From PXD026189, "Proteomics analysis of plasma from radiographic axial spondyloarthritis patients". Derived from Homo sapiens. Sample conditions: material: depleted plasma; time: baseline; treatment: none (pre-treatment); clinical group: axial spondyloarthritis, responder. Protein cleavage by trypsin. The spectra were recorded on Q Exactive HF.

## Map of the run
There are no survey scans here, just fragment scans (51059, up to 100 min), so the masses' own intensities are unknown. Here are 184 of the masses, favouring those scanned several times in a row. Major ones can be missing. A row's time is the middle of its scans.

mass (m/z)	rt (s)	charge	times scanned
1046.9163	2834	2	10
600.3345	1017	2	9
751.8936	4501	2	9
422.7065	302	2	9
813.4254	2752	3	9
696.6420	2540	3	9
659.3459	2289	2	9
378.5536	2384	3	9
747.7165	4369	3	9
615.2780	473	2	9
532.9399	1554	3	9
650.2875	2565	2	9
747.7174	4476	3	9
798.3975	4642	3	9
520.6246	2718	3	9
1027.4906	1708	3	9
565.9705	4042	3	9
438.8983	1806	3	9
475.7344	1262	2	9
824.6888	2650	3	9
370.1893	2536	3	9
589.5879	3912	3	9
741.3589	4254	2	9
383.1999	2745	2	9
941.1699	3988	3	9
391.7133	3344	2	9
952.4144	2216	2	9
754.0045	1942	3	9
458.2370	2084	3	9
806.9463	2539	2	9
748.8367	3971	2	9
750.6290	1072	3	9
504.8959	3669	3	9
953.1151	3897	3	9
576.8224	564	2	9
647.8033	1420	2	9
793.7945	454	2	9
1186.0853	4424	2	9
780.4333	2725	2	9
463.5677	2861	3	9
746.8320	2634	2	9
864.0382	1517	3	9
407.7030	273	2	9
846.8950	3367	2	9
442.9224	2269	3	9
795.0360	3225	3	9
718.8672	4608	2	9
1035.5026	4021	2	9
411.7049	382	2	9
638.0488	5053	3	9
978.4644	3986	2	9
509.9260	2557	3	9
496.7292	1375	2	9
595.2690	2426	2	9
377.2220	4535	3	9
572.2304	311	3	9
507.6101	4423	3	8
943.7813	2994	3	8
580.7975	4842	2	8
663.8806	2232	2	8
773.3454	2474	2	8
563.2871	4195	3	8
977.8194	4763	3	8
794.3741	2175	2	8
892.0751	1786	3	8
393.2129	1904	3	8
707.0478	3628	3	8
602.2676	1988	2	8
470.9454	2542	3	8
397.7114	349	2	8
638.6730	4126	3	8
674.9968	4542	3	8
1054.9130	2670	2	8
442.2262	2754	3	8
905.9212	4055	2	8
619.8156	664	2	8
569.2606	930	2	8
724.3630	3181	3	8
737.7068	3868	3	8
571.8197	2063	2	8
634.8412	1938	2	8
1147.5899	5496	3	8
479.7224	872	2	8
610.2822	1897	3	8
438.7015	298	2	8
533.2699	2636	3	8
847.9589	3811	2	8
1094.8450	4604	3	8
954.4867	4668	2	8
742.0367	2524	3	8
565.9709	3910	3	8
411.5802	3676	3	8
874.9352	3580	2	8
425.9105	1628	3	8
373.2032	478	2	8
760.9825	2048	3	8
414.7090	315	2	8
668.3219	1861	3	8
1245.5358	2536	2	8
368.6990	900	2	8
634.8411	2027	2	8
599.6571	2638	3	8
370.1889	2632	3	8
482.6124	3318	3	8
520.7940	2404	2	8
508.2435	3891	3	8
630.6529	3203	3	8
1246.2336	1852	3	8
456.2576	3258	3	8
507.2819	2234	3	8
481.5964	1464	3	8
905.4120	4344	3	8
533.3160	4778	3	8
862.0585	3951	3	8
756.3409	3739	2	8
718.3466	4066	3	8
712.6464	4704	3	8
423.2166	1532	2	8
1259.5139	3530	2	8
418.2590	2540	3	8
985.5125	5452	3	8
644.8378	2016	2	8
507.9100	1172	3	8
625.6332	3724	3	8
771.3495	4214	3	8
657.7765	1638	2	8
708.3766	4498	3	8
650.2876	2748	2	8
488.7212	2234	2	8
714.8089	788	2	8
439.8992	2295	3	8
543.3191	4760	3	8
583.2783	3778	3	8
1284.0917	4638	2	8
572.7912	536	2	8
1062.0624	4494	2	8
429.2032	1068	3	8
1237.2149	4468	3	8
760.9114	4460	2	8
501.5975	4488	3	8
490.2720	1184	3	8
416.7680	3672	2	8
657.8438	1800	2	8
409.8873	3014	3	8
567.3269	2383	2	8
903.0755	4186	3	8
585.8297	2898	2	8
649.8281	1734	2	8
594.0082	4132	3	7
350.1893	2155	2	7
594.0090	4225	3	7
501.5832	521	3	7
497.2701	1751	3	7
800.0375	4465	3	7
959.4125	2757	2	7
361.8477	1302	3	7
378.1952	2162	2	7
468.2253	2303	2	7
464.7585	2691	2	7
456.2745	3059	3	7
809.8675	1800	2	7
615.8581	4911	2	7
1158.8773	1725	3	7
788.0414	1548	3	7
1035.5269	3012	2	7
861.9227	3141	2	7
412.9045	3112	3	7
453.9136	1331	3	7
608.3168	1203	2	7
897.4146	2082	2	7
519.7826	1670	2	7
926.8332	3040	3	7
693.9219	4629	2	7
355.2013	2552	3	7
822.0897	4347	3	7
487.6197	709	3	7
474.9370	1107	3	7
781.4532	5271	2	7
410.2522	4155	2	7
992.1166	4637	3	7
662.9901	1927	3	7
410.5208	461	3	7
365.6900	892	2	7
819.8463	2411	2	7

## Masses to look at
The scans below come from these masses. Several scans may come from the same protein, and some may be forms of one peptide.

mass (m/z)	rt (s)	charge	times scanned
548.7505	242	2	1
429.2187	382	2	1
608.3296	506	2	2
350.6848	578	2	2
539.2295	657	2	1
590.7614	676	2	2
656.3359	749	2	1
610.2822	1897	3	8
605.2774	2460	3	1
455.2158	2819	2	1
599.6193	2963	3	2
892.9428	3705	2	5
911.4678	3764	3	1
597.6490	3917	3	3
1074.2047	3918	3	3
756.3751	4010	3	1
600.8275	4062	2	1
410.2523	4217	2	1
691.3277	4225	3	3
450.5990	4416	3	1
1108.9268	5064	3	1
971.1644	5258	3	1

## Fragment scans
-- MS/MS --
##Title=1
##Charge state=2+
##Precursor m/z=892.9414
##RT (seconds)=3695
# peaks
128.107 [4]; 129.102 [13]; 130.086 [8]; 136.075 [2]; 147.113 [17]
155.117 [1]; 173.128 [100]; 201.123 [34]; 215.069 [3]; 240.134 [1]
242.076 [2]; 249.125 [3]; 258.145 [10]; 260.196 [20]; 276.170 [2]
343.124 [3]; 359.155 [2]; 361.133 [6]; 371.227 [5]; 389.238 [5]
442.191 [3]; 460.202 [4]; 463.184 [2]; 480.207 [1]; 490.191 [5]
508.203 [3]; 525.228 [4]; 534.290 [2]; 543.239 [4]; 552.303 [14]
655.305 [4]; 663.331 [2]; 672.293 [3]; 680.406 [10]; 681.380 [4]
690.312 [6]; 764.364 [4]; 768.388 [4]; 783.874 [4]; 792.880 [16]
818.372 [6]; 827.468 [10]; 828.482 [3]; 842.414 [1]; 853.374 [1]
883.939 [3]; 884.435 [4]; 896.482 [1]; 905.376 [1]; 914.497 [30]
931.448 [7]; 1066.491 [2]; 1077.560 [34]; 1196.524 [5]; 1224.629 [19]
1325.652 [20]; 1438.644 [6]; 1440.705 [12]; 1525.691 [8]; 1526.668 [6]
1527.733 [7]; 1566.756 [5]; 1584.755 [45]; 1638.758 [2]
Candidate sequences:
1) TVGSDTFYSFKYEIK, confident
Source protein: Kininogen-1 (KNG1, P01042)
Identified fragments: 173.128 = a2, 1584.755 = y13, 1077.560 = y8, 201.123 = b2, 914.497 = y7, 260.196 = y2, 1224.629 = y9, 147.113 = y1, 792.880 = y13^2+, 552.303 = y4, 129.102 = y1-H2O, 1440.705 = y11, 258.145 = b3, 827.468 = y6, 130.086 = y1-NH3, 1525.691 = b13, 1527.733 = y12, 361.133 = int(GSDT), 690.312 = b7-H2O, 1566.756 = y13-H2O, 371.227 = y3-H2O, 389.238 = y3, 460.202 = b5, 884.435 = prec-NH3^2+, 543.239 = b6-H2O, 783.874 = y13-H2O^2+, 764.364 = y12^2+, 442.191 = b5-H2O, 883.939 = prec-H2O^2+, 249.125 = int(TF), 136.075 = imm(Y), 276.170 = int(FK), 534.290 = y4-H2O, 359.155 = int(VGSD), 1638.758 = b14, 240.134 = b3-H2O, 853.374 = b8-H2O, 896.482 = y7-H2O, 842.414 = y14^2+

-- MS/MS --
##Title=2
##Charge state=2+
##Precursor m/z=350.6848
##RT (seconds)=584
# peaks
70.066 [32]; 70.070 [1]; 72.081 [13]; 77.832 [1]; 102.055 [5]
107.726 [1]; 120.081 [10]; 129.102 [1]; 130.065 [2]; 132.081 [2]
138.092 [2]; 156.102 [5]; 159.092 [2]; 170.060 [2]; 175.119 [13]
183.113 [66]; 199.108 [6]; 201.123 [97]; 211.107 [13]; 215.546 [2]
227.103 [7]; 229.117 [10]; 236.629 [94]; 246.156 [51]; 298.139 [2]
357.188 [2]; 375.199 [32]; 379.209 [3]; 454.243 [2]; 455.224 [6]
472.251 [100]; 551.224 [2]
Candidate sequences:
1) TPPGNSK, possible
Source protein: RUN domain-containing protein 1 (RUNDC1, Q96C34), if the peptide is right
Identified fragments: 70.066 = imm(P), 199.108 = b2, 129.102 = y1-H2O

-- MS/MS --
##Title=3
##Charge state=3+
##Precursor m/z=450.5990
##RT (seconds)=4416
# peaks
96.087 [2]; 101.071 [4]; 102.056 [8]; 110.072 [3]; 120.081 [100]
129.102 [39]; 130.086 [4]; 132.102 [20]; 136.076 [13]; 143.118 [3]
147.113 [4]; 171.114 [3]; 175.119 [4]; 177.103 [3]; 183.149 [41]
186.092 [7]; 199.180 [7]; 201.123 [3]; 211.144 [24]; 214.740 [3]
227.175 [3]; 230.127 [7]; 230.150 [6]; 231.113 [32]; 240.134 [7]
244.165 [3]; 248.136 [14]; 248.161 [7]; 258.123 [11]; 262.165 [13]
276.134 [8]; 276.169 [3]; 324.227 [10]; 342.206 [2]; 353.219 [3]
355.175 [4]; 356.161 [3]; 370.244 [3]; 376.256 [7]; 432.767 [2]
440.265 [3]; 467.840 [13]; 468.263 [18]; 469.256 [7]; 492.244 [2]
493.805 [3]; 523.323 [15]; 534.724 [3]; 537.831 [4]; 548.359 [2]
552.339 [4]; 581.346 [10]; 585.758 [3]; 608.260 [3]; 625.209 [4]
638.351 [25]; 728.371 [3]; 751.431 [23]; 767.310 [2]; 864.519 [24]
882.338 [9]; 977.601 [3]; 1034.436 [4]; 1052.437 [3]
Candidate sequences:
1) QFPILLDFKTK, confident
Source protein: Heparin cofactor 2 (SERPIND1, P05546)
Identified fragments: 120.081 = imm(F), 183.149 = int(PI-CO), 129.102 = y1-H2O, 638.351 = y5, 211.144 = int(PI), 864.519 = y7, 751.431 = y6, 468.263 = b4-H2O, 523.323 = y4, 248.136 = a2, 262.165 = y4^2+, 258.123 = b2-H2O, 581.346 = b5-H2O, 324.227 = int(PIL), 276.134 = b2, 199.180 = int(IL-CO), 248.161 = y2, 376.256 = y3, 230.150 = y2-H2O, 147.113 = y1, 355.175 = b3-H2O, 101.071 = a1, 537.831 = y9^2+, 130.086 = y1-NH3, 552.339 = int(PILLD), 227.175 = int(IL), 977.601 = y8, 276.169 = int(FK), 356.161 = b3-NH3, 432.767 = y7^2+, 492.244 = int(DFKT)

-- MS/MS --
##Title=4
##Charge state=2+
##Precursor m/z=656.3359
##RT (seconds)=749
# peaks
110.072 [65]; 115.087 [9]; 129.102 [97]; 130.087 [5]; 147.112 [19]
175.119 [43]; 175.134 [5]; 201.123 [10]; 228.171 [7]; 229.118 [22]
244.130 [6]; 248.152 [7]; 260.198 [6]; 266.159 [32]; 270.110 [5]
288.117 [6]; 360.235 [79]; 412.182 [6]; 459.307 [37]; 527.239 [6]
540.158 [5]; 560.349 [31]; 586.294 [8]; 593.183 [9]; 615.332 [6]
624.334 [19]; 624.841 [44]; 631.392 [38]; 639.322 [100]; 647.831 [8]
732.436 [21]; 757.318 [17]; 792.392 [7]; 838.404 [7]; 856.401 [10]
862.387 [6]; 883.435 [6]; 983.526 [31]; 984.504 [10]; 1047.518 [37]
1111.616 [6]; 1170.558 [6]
Candidate sequences:
1) EVVKVSMM[Dioxidation]QTK, unlikely
2) EVVKVSM[Dioxidation]MQTK, unlikely
These differ only in where the modification sits.
Source protein: Heparin cofactor 2 (SERPIND1, P05546), if the peptide is right
Identified fragments (best match): 129.102 = y1-H2O, 229.118 = b2, 147.112 = y1, 757.318 = y6, 201.123 = a2, 856.401 = y7, 647.831 = prec-NH3^2+, 130.087 = y1-NH3

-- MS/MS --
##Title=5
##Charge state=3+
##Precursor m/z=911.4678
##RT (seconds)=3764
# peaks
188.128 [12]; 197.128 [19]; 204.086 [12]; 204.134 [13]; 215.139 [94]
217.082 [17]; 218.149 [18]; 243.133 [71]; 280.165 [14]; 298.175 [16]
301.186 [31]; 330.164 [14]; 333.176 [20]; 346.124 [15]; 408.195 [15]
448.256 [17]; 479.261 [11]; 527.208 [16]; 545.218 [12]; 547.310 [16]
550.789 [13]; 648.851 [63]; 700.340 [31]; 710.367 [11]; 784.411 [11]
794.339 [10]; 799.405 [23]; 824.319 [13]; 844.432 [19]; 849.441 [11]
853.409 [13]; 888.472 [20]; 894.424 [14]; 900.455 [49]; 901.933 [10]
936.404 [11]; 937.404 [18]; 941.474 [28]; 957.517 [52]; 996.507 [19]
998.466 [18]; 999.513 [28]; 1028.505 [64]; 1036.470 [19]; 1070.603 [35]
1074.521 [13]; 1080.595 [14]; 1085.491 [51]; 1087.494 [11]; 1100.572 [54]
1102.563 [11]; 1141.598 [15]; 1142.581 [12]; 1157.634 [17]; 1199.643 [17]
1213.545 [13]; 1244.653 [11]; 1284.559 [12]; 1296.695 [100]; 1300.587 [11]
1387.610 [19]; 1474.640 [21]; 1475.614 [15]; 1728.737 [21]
Candidate sequences: unknown

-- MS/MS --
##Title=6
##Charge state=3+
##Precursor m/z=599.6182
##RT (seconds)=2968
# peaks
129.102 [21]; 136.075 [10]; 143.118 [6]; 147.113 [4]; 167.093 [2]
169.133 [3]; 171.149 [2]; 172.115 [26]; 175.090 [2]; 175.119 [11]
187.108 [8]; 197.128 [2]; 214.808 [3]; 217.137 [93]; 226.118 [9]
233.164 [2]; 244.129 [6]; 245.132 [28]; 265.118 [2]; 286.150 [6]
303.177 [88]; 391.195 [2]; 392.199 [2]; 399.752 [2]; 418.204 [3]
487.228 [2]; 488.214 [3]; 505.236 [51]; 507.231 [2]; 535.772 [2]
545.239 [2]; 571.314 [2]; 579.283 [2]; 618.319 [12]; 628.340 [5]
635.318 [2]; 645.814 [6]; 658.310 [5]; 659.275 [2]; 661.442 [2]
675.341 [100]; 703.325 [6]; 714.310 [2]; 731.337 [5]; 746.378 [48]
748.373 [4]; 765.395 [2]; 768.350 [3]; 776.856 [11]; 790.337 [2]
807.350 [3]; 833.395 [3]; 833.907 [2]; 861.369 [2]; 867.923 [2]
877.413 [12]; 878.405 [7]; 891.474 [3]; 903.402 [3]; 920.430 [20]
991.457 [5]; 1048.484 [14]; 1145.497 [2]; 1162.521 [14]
Candidate sequences:
1) MLFDKNGNMAGISDQR, confident
Source protein: Heparin cofactor 2 (SERPIND1, P05546)
Identified fragments: 675.341 = y6, 217.137 = a2, 303.177 = y2, 505.236 = y4, 746.378 = y7, 245.132 = b2, 920.430 = b8, 1048.484 = y10, 1162.521 = y11, 877.413 = y8, 618.319 = y5, 776.856 = y14^2+, 175.119 = y1, 645.814 = y12^2+, 286.150 = y2-NH3, 244.129 = int(DK), 703.325 = y13^2+, 658.310 = y6-NH3, 991.457 = y9, 488.214 = y4-NH3, 903.402 = b8-NH3, 833.395 = y15^2+, 768.350 = y14-NH3^2+, 418.204 = y3, 507.231 = b4, 392.199 = b3, 487.228 = y4-H2O, 635.318 = b5, 1145.497 = y11-NH3, 391.195 = int(FDK)

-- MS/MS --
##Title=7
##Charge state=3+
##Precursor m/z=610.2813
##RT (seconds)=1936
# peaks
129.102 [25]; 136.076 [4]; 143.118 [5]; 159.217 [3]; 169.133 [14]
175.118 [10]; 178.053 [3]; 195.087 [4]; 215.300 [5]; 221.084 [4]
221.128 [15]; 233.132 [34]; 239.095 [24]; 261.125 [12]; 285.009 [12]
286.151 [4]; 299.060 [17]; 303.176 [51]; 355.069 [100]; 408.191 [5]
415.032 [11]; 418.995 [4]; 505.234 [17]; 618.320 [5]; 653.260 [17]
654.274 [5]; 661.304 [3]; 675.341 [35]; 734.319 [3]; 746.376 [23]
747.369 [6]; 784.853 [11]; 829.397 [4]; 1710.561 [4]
Compared with scan 6, this peptide measures about 31.99 Da heavier. The peaks in common include scan 6's y1, y2, y4, y5, y6 and y7.
Candidate sequences:
1) M[Oxidation]LFDKNGNM[Oxidation]AGISDQR, confident
Source protein: Heparin cofactor 2 (SERPIND1, P05546)
Identified fragments: 303.176 = y2, 675.341 = y6, 233.132 = a2, 746.376 = y7, 505.234 = y4, 261.125 = b2, 784.853 = y14^2+, 175.118 = y1, 408.191 = b3, 618.320 = y5, 286.151 = y2-NH3

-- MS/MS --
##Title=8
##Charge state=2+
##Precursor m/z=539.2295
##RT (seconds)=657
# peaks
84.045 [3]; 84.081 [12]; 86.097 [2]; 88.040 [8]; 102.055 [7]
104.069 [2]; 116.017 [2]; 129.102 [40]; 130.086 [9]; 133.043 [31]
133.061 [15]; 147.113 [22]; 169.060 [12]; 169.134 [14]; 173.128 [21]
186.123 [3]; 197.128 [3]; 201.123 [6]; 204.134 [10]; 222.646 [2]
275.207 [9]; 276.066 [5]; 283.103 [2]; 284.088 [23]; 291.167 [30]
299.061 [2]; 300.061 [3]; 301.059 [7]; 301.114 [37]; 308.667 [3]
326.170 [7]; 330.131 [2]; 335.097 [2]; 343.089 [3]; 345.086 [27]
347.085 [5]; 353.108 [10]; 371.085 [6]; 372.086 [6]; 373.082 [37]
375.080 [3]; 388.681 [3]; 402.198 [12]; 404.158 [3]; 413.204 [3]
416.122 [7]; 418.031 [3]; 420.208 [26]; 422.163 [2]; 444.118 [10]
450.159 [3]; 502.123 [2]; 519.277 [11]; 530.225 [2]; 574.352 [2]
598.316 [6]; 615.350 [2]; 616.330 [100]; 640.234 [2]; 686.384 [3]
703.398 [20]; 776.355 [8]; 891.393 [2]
Candidate sequences:
1) EGDC[Carbamidomethyl]PVQ[Deamidated]SGK, confident
Source protein: Kininogen-1 (KNG1, P01042)
Identified fragments: 616.330 = y6, 129.102 = y1-H2O, 133.043 = imm(C(cam)), 291.167 = y3, 420.208 = y4, 284.088 = b3-H2O, 147.113 = y1, 169.134 = int(PV-CO), 84.081 = imm(K-NH3), 169.060 = b2-H2O, 402.198 = y4-H2O, 519.277 = y5, 204.134 = y2, 444.118 = b4-H2O, 130.086 = y1-NH3, 88.040 = imm(D), 776.355 = y7, 326.170 = int(PVQ[Deamidated]), 102.055 = a1, 598.316 = y6-H2O, 276.066 = int(DC[Carbamidomethyl]), 308.667 = y6^2+, 186.123 = y2-H2O, 413.204 = int(PVQ[Deamidated]S), 84.045 = imm(E-H2O), 388.681 = y7^2+, 197.128 = int(PV), 891.393 = y8, 640.234 = b6-H2O, 530.225 = prec-H2O^2+

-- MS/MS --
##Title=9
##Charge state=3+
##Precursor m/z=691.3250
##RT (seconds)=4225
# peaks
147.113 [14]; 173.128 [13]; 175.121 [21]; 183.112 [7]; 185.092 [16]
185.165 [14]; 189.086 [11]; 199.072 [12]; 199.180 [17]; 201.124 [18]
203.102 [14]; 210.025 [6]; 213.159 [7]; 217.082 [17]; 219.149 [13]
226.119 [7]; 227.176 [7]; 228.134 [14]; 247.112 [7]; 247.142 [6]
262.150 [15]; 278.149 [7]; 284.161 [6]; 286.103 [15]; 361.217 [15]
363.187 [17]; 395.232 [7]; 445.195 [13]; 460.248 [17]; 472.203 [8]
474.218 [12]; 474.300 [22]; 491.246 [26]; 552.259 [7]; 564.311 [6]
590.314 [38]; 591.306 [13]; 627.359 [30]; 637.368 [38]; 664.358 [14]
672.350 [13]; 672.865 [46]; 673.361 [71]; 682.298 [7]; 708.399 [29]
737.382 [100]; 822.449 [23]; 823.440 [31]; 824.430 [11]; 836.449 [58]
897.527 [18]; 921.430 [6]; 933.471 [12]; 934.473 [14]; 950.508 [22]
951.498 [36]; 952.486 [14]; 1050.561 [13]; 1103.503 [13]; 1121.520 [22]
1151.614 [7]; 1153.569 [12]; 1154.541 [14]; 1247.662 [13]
Candidate sequences:
1) VTGKTGEEAC[Carbamidomethyl]SDLFSQ[Deamidated]VSR, unlikely
2) VTGKTGEEAC[Carbamidomethyl]SDLFSQVSR at M+1, unlikely
Deamidation and a 13C precursor both add about 1 Da.
Source protein: Isoform 2 of SH2 domain-containing protein 3A (SH2D3A, Q9BRG2-2), if the peptide is right
Identified fragments (best match): 673.361 = b7, 175.121 = y1, 201.124 = b2, 361.217 = y3, 262.150 = y2, 952.486 = y8, 934.473 = y8-H2O, 173.128 = a2, 183.112 = b2-H2O

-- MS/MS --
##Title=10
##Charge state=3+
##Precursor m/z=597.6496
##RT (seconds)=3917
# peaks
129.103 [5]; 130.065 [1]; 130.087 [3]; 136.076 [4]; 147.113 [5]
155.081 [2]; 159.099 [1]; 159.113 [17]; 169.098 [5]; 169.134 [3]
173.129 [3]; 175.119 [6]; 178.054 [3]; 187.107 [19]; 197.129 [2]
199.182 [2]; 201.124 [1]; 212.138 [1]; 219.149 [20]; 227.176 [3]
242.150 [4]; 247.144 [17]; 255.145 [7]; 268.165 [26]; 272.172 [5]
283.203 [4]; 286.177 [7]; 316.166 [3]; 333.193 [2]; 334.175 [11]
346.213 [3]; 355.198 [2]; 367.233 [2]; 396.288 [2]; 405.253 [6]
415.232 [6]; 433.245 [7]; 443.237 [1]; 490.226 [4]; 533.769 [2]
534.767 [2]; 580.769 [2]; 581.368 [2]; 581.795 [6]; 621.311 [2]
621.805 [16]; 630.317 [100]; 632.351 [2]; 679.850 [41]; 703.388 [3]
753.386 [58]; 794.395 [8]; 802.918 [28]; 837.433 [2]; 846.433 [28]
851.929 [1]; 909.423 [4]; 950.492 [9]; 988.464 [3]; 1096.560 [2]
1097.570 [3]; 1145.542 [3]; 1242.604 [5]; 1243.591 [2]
Candidate sequences:
1) VSVFVPPRDGFFGNPR, confident
Source protein: Immunoglobulin heavy constant mu (IGHM, P01871) (or a close relative)
Identified fragments: 630.317 = y11^2+, 753.386 = y13^2+, 679.850 = y12^2+, 802.918 = y14^2+, 846.433 = y15^2+, 268.165 = b3-H2O, 219.149 = int(VF-CO), 187.107 = b2, 159.113 = a2, 247.144 = int(VF), 621.805 = y11-NH3^2+, 334.175 = int(SVF), 794.395 = y7, 255.145 = y2-NH3, 286.177 = b3, 433.245 = b4, 405.253 = a4, 581.795 = y10^2+, 415.232 = b4-H2O, 175.119 = y1, 169.098 = b2-H2O, 1242.604 = y11-NH3, 272.172 = y2, 909.423 = y8, 1145.542 = y10-NH3, 169.134 = int(VP-CO), 316.166 = int(SVF-H2O), 346.213 = int(VFV), 621.311 = y11-H2O^2+, 837.433 = y15-H2O^2+, 197.129 = int(VP), 443.237 = y4

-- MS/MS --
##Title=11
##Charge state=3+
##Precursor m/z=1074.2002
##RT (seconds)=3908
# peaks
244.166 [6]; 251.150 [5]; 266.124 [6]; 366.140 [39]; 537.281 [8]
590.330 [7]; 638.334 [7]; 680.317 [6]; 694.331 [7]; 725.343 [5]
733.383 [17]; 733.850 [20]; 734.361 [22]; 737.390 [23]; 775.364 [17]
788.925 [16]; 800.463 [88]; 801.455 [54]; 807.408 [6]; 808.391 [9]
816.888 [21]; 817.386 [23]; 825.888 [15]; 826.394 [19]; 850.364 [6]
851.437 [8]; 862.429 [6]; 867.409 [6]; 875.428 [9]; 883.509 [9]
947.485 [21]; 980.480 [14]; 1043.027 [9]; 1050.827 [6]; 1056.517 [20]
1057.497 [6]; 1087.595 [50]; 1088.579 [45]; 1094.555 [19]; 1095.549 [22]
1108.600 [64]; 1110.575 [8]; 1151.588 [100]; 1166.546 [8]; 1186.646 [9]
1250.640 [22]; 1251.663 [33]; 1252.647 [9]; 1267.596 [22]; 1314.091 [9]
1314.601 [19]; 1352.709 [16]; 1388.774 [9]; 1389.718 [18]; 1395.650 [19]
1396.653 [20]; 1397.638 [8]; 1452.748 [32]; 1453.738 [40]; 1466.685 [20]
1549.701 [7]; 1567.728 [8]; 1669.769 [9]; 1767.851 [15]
Candidate sequences:
1) HQGTITVNEEGTQATTVTTVGFM[Oxidation]PLSTQVR at M+1, likely
Source protein: Heparin cofactor 2 (SERPIND1, P05546), if the peptide is right
Identified fragments: 1151.588 = y10, 800.463 = y7, 1087.595 = y10-CH4SO, 1452.748 = y13, 737.390 = b7, 1250.640 = y11, 1267.596 = b12, 947.485 = y8, 733.850 = b14^2+, 1396.653 = b13 13C, 1466.685 = b14, 1395.650 = b13, 826.394 = b16-NH3^2+, 1094.555 = y9, 1389.718 = y26-H2O^2+, 775.364 = b15-H2O^2+, 1767.851 = b17, 825.888 = b16-H2O^2+, 980.480 = b9, 875.428 = b17-H2O^2+, 537.281 = b5, 1567.728 = b15, 1166.546 = b11, 851.437 = b8, 1549.701 = b15-H2O, 638.334 = b6, 590.330 = y5, 266.124 = b2, 725.343 = b14-NH3^2+

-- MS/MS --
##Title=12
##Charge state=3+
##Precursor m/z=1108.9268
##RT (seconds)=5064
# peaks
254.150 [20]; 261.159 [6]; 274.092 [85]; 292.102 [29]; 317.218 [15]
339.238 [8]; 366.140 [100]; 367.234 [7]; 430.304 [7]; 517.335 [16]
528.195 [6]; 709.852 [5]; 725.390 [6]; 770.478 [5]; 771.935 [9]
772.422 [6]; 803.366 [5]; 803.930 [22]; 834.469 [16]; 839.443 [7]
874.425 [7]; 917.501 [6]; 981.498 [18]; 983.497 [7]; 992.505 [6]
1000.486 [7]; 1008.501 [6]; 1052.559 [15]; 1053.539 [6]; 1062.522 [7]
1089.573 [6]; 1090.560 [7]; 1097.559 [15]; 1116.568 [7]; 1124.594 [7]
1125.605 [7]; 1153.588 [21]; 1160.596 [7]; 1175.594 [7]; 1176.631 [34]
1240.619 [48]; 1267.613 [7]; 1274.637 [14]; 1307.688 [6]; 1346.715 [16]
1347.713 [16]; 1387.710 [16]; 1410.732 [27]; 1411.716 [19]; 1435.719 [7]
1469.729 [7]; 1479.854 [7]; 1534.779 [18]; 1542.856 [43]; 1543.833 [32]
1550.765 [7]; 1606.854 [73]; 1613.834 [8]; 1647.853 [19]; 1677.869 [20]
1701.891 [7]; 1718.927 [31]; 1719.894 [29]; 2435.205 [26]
Candidate sequences:
1) VLKDQVNTFDNIFIAPVGISTAM[Oxidation]GM[Oxidation]ISLGLK, confident
Source protein: Heparin cofactor 2 (SERPIND1, P05546)
Identified fragments: 1606.854 = y16, 1240.619 = y12, 1542.856 = y16-CH4SO, 1176.631 = y12-CH4SO, 1718.927 = b15, 1410.732 = y14, 803.930 = y16^2+, 1153.588 = y11, 254.150 = int(PVG), 1677.869 = y17, 1647.853 = b14, 1534.779 = b13, 981.498 = y9, 1387.710 = b12, 517.335 = y5, 834.469 = y8, 317.218 = y3, 1052.559 = y10, 1274.637 = b11, 771.935 = y16-CH4SO^2+, 839.443 = y17^2+, 1160.596 = b10, 1701.891 = b15-NH3, 430.304 = y4, 367.234 = int(PVGI), 770.478 = y8-CH4SO

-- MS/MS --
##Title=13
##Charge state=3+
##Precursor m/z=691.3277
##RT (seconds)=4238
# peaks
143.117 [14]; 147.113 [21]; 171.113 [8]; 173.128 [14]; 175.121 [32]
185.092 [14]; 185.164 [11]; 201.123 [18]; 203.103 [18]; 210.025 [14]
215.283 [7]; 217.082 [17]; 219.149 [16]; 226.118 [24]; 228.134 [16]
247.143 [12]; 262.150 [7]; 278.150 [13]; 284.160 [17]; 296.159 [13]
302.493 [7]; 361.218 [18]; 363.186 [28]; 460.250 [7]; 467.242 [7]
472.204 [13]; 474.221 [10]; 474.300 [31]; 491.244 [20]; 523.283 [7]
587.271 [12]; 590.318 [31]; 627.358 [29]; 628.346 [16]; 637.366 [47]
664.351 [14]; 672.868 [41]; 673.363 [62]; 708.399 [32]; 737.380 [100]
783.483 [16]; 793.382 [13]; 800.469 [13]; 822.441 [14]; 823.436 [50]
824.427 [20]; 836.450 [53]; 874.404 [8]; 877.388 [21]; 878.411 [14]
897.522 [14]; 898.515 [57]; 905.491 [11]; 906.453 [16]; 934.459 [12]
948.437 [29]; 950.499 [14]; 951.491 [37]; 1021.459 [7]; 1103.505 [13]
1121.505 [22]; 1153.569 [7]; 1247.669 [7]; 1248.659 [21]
Candidate sequences:
1) VTGKTGEEAC[Carbamidomethyl]SDLFSQVSR at M+1, likely
Source protein: Isoform 2 of SH2 domain-containing protein 3A (SH2D3A, Q9BRG2-2), if the peptide is right
Identified fragments: 673.363 = b7, 836.450 = y7, 951.491 = y8, 175.121 = y1, 361.218 = y3, 201.123 = b2, 173.128 = a2, 934.459 = y8-NH3, 467.242 = y8-H2O^2+, 262.150 = y2

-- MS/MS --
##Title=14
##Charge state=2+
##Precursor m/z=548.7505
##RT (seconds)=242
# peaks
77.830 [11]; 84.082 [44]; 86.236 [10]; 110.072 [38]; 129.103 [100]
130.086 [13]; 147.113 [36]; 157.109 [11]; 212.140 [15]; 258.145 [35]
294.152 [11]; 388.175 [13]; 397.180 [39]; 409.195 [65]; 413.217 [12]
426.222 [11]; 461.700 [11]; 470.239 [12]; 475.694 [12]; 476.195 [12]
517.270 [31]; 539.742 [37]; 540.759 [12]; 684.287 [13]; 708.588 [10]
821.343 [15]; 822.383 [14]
Candidate sequences:
1) RHDW[Dioxidation]GHEK, probable
Source protein: Kininogen-1 (KNG1, P01042)
Identified fragments: 129.103 = y1-H2O, 409.195 = b3, 84.082 = imm(K-NH3), 110.072 = imm(H), 539.742 = prec-H2O^2+, 147.113 = y1, 258.145 = y2-H2O, 821.343 = b6, 130.086 = y1-NH3, 684.287 = b5, 470.239 = y4, 413.217 = y3, 476.195 = b7^2+ 13C, 475.694 = b7^2+, 461.700 = y7-H2O^2+

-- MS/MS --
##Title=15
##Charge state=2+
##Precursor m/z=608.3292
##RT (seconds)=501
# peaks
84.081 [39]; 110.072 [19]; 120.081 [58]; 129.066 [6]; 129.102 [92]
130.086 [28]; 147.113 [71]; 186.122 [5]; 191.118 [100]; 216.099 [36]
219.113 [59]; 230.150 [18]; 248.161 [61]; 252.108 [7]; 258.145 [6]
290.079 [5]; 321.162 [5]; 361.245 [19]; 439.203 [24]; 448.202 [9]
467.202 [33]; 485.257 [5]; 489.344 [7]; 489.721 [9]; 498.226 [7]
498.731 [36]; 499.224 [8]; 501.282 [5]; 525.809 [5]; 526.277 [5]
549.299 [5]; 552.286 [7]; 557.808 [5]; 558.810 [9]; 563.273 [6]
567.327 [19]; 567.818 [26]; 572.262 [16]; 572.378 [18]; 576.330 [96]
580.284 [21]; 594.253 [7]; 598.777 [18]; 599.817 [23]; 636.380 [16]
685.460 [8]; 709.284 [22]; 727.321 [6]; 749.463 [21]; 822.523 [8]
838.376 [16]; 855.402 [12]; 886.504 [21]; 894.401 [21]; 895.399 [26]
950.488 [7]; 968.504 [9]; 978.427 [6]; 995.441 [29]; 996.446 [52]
Candidate sequences:
1) TNNHIM[Oxidation]KLTK, confident
Source protein: Heparin cofactor 2 (SERPIND1, P05546)
Identified fragments: 576.330 = prec-CH4SO^2+, 129.102 = y1-H2O, 147.113 = y1, 248.161 = y2, 84.081 = imm(K-NH3), 216.099 = b2, 467.202 = b4, 130.086 = y1-NH3, 439.203 = a4, 599.817 = prec-NH3^2+, 580.284 = b5, 749.463 = y6, 110.072 = imm(H), 361.245 = y3, 572.378 = y5-CH4SO, 230.150 = y2-H2O, 636.380 = y5, 838.376 = b7-NH3, 855.402 = b7, 968.504 = b8, 685.460 = y6-CH4SO, 822.523 = y7-CH4SO, 552.286 = a5, 950.488 = b8-H2O, 489.344 = y4, 727.321 = b6, 557.808 = y9^2+, 526.277 = b9-H2O^2+, 549.299 = y9-NH3^2+, 525.809 = y9-CH4SO^2+

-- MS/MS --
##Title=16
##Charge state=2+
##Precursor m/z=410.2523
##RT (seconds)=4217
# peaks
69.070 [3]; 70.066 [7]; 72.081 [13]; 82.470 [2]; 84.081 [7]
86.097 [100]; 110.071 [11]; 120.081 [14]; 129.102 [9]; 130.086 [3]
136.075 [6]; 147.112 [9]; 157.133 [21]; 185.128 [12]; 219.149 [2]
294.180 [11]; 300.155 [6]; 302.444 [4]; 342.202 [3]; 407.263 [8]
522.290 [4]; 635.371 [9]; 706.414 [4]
Candidate sequences:
1) IAIDLFK, confident
Source protein: Heparin cofactor 2 (SERPIND1, P05546)
Identified fragments: 86.097 = imm(L/I), 157.133 = a2, 120.081 = imm(F), 185.128 = b2, 294.180 = y2, 147.112 = y1, 635.371 = y5, 129.102 = y1-H2O, 407.263 = y3, 84.081 = imm(K-NH3), 300.155 = int(AID), 522.290 = y4, 706.414 = y6, 130.086 = y1-NH3, 342.202 = int(IDL)

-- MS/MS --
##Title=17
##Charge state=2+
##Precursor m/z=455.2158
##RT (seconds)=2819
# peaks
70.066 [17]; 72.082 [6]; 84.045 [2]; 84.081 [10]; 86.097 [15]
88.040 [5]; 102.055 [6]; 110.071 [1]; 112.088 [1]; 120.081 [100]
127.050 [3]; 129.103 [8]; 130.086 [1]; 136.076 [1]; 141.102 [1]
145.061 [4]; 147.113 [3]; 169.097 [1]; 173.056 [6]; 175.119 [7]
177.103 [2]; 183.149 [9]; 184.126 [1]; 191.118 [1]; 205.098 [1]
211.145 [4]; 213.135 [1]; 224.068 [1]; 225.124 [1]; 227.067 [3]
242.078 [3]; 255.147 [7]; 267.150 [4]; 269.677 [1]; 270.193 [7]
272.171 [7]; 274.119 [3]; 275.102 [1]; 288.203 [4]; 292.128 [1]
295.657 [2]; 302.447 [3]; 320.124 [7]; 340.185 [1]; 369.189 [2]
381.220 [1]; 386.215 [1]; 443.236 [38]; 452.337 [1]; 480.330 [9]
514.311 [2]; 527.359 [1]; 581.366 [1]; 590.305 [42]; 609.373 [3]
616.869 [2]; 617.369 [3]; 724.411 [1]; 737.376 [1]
Compared with scan 10, this peptide measures about 881.51 Da lighter. Recurring here: that scan's y1, y2 and y4.
Candidate sequences:
1) DGFFGNPR, confident
Source protein: Immunoglobulin heavy constant mu (IGHM, P01871) (or a close relative)
Identified fragments: 120.081 = imm(F), 590.305 = y5, 443.236 = y4, 70.066 = imm(P), 320.124 = b3, 175.119 = y1, 272.171 = y2, 255.147 = y2-NH3, 173.056 = b2, 88.040 = a1, 145.061 = a2, 177.103 = int(GF-CO), 295.657 = y5^2+, 369.189 = y6^2+, 737.376 = y6, 292.128 = a3, 205.098 = int(GF), 386.215 = y3, 112.088 = imm(R-NH3)

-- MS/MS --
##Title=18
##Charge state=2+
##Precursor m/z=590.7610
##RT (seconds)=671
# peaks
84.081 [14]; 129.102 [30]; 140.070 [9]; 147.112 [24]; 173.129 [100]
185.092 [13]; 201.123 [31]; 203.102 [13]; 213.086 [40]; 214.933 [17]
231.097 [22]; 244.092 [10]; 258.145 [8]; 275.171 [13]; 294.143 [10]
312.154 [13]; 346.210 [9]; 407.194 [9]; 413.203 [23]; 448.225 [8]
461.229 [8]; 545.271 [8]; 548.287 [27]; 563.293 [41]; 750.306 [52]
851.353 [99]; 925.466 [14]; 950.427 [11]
Candidate sequences:
1) ETVTC[Carbamidomethyl]EDAQK, confident
Source protein: Mannose-binding protein C (MBL2, P11226)
Identified fragments: 173.129 = int(TV-CO), 851.353 = y7, 750.306 = y6, 213.086 = b2-H2O, 201.123 = int(TV), 129.102 = y1-H2O, 147.112 = y1, 413.203 = b4-H2O, 231.097 = b2, 84.081 = imm(K-NH3), 275.171 = y2, 203.102 = a2, 312.154 = b3-H2O, 950.427 = y8, 346.210 = y3, 258.145 = y2-NH3, 461.229 = y4

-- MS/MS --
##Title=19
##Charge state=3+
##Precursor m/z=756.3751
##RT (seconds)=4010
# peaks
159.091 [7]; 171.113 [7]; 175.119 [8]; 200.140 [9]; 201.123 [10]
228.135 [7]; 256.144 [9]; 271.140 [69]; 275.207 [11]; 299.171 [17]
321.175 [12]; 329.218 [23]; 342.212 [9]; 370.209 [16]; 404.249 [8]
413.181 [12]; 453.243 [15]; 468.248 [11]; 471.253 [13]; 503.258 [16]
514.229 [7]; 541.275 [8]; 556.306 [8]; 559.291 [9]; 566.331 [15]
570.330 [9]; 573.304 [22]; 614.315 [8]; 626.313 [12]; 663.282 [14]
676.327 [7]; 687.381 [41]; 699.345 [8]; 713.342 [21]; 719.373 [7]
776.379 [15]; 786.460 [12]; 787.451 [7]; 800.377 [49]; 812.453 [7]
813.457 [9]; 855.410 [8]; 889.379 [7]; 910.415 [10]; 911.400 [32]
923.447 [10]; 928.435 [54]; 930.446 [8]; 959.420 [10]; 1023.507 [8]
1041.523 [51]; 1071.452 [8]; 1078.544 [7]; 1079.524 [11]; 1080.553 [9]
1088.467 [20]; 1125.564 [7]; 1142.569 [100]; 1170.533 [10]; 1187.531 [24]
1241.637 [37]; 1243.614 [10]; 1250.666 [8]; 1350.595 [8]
Candidate sequences: no confident match

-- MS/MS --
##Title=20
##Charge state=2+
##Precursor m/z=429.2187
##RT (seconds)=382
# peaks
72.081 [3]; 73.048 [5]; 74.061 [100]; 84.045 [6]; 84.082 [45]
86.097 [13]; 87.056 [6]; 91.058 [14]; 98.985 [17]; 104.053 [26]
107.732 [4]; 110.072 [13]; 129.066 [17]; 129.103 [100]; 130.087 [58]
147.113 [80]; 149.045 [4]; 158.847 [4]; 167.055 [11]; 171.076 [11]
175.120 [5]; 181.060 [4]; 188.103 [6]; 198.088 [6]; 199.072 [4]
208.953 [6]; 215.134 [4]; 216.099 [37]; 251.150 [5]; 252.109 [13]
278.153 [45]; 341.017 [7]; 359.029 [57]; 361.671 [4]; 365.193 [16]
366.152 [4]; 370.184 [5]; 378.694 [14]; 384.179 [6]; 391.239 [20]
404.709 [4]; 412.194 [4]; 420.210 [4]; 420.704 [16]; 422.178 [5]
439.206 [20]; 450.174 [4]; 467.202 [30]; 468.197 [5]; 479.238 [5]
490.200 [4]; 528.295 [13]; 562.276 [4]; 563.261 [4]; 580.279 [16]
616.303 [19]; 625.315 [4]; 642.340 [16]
Compared with scan 15, the neutral mass is about 358.22 Da lighter. The peaks in common include scan 15's b2, b4, b5 and y1. Moved by the same mass, divided by the ion's charge: scan 15's y5 to 278.153 (y2 here), y6 to 391.239 (y3 here), y9^2+ to 378.694 (y6^2+ here).
Candidate sequences:
1) TNNHIMK, confident
Source protein: Heparin cofactor 2 (SERPIND1, P05546)
Identified fragments: 129.103 = y1-H2O, 74.061 = a1, 147.113 = y1, 130.087 = y1-NH3, 84.082 = imm(K-NH3), 278.153 = y2, 216.099 = b2, 467.202 = b4, 104.053 = imm(M), 439.206 = a4, 391.239 = y3, 642.340 = y5, 580.279 = b5, 420.704 = prec-NH3^2+, 365.193 = int(NHI), 378.694 = y6^2+, 110.072 = imm(H), 252.109 = int(NH), 528.295 = y4, 86.097 = imm(L/I), 87.056 = imm(N), 198.088 = b2-H2O, 188.103 = a2, 479.238 = int(NNHI), 251.150 = int(HI), 370.184 = y6-NH3^2+, 366.152 = int(NNH), 562.276 = b5-H2O, 199.072 = b2-NH3, 450.174 = b4-NH3, 420.210 = prec-H2O^2+, 625.315 = y5-NH3, 563.261 = b5-NH3

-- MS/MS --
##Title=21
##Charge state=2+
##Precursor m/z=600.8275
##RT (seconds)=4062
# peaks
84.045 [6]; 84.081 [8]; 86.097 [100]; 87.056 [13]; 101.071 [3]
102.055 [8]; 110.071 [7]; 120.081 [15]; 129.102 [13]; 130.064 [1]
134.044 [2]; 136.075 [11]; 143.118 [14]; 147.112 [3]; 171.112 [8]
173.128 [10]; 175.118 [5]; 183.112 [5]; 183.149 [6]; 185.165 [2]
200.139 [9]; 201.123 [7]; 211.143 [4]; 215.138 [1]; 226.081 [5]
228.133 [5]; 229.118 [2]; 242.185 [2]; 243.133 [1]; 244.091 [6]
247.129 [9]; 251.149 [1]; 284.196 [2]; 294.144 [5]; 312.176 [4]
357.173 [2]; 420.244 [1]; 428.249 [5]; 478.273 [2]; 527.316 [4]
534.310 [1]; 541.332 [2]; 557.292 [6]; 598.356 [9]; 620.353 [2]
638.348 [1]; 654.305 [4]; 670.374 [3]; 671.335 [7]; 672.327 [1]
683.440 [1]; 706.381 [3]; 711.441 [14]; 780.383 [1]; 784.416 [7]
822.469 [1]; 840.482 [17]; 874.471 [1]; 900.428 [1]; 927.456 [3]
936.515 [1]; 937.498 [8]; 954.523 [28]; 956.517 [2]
Candidate sequences:
1) GLIKDALENID, confident
Source protein: Heparin cofactor 2 (SERPIND1, P05546)
Identified fragments: 86.097 = imm(L/I), 954.523 = b9, 840.482 = b8, 143.118 = a2, 711.441 = b7, 87.056 = imm(N), 598.356 = b6, 247.129 = y2, 200.139 = int(NI-CO), 102.055 = imm(E), 937.498 = b9-NH3, 171.112 = b2, 84.081 = imm(K-NH3), 84.045 = imm(E-H2O), 244.091 = int(EN), 228.133 = int(NI), 226.081 = int(EN-H2O), 428.249 = int(IKDA), 527.316 = b5, 229.118 = y2-H2O, 284.196 = b3, 242.185 = int(IK), 134.044 = y1, 215.138 = int(LE-CO), 683.440 = a7, 243.133 = int(LE), 534.310 = b10^2+, 900.428 = y8-NH3, 936.515 = b9-H2O, 822.469 = b8-H2O

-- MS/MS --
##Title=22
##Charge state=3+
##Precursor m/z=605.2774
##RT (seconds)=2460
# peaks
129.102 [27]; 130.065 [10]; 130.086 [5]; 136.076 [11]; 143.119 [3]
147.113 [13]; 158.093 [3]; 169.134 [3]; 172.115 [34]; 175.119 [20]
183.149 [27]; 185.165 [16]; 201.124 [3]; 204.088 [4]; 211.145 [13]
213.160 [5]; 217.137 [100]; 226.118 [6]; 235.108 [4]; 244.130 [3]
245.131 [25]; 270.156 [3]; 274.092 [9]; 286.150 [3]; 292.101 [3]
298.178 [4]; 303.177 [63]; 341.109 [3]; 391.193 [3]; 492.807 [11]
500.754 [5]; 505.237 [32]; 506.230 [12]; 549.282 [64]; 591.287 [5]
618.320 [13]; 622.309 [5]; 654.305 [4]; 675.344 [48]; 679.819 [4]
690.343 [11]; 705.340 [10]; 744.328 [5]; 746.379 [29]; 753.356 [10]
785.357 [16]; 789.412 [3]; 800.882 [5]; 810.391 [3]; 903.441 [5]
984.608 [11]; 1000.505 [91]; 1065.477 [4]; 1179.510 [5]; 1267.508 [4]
Against scan 7, the neutral mass is about 15.01 Da lighter. The peaks in common include that scan's y1, y2, y4, y5, y6 and y7.
Candidate sequences:
1) MLFDKN[Deamidated]GNM[Oxidation]AGISDQR, possible
2) MLFDKNGN[Deamidated]M[Oxidation]AGISDQR, possible
These differ only in where the modification sits.
Source protein: Heparin cofactor 2 (SERPIND1, P05546)
Identified fragments (best match): 217.137 = a2, 303.177 = y2, 675.344 = y6, 505.237 = y4, 746.379 = y7, 245.131 = b2, 175.119 = y1, 785.357 = y14^2+, 618.320 = y5, 753.356 = y14-CH4SO^2+, 1179.510 = y11, 622.309 = y12-CH4SO^2+, 654.305 = y12^2+, 244.130 = int(DK), 158.093 = y1-NH3, 201.124 = int(IS), 286.150 = y2-NH3

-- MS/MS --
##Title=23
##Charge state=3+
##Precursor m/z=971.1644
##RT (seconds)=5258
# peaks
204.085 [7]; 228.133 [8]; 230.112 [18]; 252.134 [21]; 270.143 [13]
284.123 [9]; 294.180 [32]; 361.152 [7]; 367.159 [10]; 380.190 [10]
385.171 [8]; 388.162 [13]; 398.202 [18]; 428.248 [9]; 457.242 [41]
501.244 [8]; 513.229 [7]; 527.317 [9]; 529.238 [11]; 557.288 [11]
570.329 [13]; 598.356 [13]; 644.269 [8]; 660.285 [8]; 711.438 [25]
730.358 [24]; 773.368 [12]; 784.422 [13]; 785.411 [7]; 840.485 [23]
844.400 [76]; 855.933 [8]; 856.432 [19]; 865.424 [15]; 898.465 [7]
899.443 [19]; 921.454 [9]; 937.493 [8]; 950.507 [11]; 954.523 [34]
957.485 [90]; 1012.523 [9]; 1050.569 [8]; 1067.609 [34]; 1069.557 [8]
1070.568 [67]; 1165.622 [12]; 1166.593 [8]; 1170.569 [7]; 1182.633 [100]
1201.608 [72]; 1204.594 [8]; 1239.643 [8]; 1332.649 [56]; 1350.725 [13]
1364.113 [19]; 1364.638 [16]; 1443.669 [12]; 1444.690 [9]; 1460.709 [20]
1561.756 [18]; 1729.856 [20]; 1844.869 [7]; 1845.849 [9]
Against scan 21, the neutral mass is about 1710.83 Da heavier. Recurring here: that scan's b5, b6, b7, b8 and b9. Moved by the same mass: that scan's y1 to 1844.869 (y15 here).
Candidate sequences:
1) GLIKDALENIDPATQMMILNC[Carbamidomethyl]IYFK, confident
Source protein: Heparin cofactor 2 (SERPIND1, P05546)
Identified fragments: 1182.633 = b11, 957.485 = y7, 844.400 = y6, 1201.608 = y9, 1070.568 = y8, 1332.649 = y10, 457.242 = y3, 1067.609 = b10, 954.523 = b9, 294.180 = y2, 711.438 = b7, 730.358 = y5, 840.485 = b8, 252.134 = int(PAT-H2O), 1460.709 = y11, 1729.856 = y14, 398.202 = int(PATQ), 1561.756 = y12, 230.112 = int(TQ), 865.424 = y14^2+, 570.329 = y4, 598.356 = b6, 270.143 = int(PAT), 388.162 = int(LNC[Carbamidomethyl]), 1350.725 = b13, 1443.669 = y11-NH3, 527.317 = b5, 284.123 = int(DPA), 921.454 = b17^2+, 428.248 = int(IKDA), 937.493 = b9-NH3, 228.133 = int(NI), 855.933 = b16^2+, 660.285 = int(PATQMM), 501.244 = int(ILNC[Carbamidomethyl]), 385.171 = int(DPAT), 1844.869 = y15, 361.152 = int(TQM)

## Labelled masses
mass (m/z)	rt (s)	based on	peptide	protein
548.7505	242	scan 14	RHDW[Dioxidation]GHEK	KNG1
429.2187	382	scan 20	TNNHIMK	SERPIND1
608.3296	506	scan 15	TNNHIM[Oxidation]KLTK	SERPIND1
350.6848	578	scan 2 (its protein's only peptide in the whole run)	TPPGNSK (uncertain)	RUNDC1, if the peptide is right (rests on one peptide)
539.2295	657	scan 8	EGDC[Carbamidomethyl]PVQ[Deamidated]SGK	KNG1
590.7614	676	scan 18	ETVTC[Carbamidomethyl]EDAQK	MBL2
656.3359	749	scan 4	EVVKVSMM[Dioxidation]QTK (only a guess)	SERPIND1, if the peptide is right
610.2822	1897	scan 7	M[Oxidation]LFDKNGNM[Oxidation]AGISDQR	SERPIND1
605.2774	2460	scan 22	MLFDKN[Deamidated]GNM[Oxidation]AGISDQR (site uncertain)	SERPIND1
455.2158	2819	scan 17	DGFFGNPR	IGHM (or a close relative)
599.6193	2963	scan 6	MLFDKNGNMAGISDQR	SERPIND1
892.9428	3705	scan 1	TVGSDTFYSFKYEIK	KNG1
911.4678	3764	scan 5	unknown	-
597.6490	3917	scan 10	VSVFVPPRDGFFGNPR	IGHM (or a close relative)
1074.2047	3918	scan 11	HQGTITVNEEGTQATTVTTVGFM[Oxidation]PLSTQVR at M+1 (uncertain)	SERPIND1, if the peptide is right
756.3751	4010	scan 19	unknown	-
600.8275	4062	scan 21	GLIKDALENID	SERPIND1
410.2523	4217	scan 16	IAIDLFK	SERPIND1
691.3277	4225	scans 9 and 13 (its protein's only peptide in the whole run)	VTGKTGEEAC[Carbamidomethyl]SDLFSQVSR at M+1 (uncertain)	SH2D3A, if the peptide is right (rests on one peptide)
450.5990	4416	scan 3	QFPILLDFKTK	SERPIND1
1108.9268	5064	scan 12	VLKDQVNTFDNIFIAPVGISTAM[Oxidation]GM[Oxidation]ISLGLK	SERPIND1
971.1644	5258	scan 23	GLIKDALENIDPATQMMILNC[Carbamidomethyl]IYFK	SERPIND1

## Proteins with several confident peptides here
- Scans 1, 8 and 14: 3 peptides of Kininogen-1 (KNG1, P01042). These scans cover residues 65-89 and 428-435 of its 644 residues.
- Scans 3, 6, 7, 12, 15, 16, 20, 21, 22 and 23: 8 peptides of Heparin cofactor 2 (SERPIND1, P05546). These scans cover residues 140-170, 229-239, 262-296 and 416-438 of its 499 residues. Scans 4 and 11 may belong here too.
- Scans 10 and 17: 2 peptides of Immunoglobulin heavy constant mu (IGHM, P01871). These scans cover residues 113-128 of its 474 residues. Each could also come from a close relative.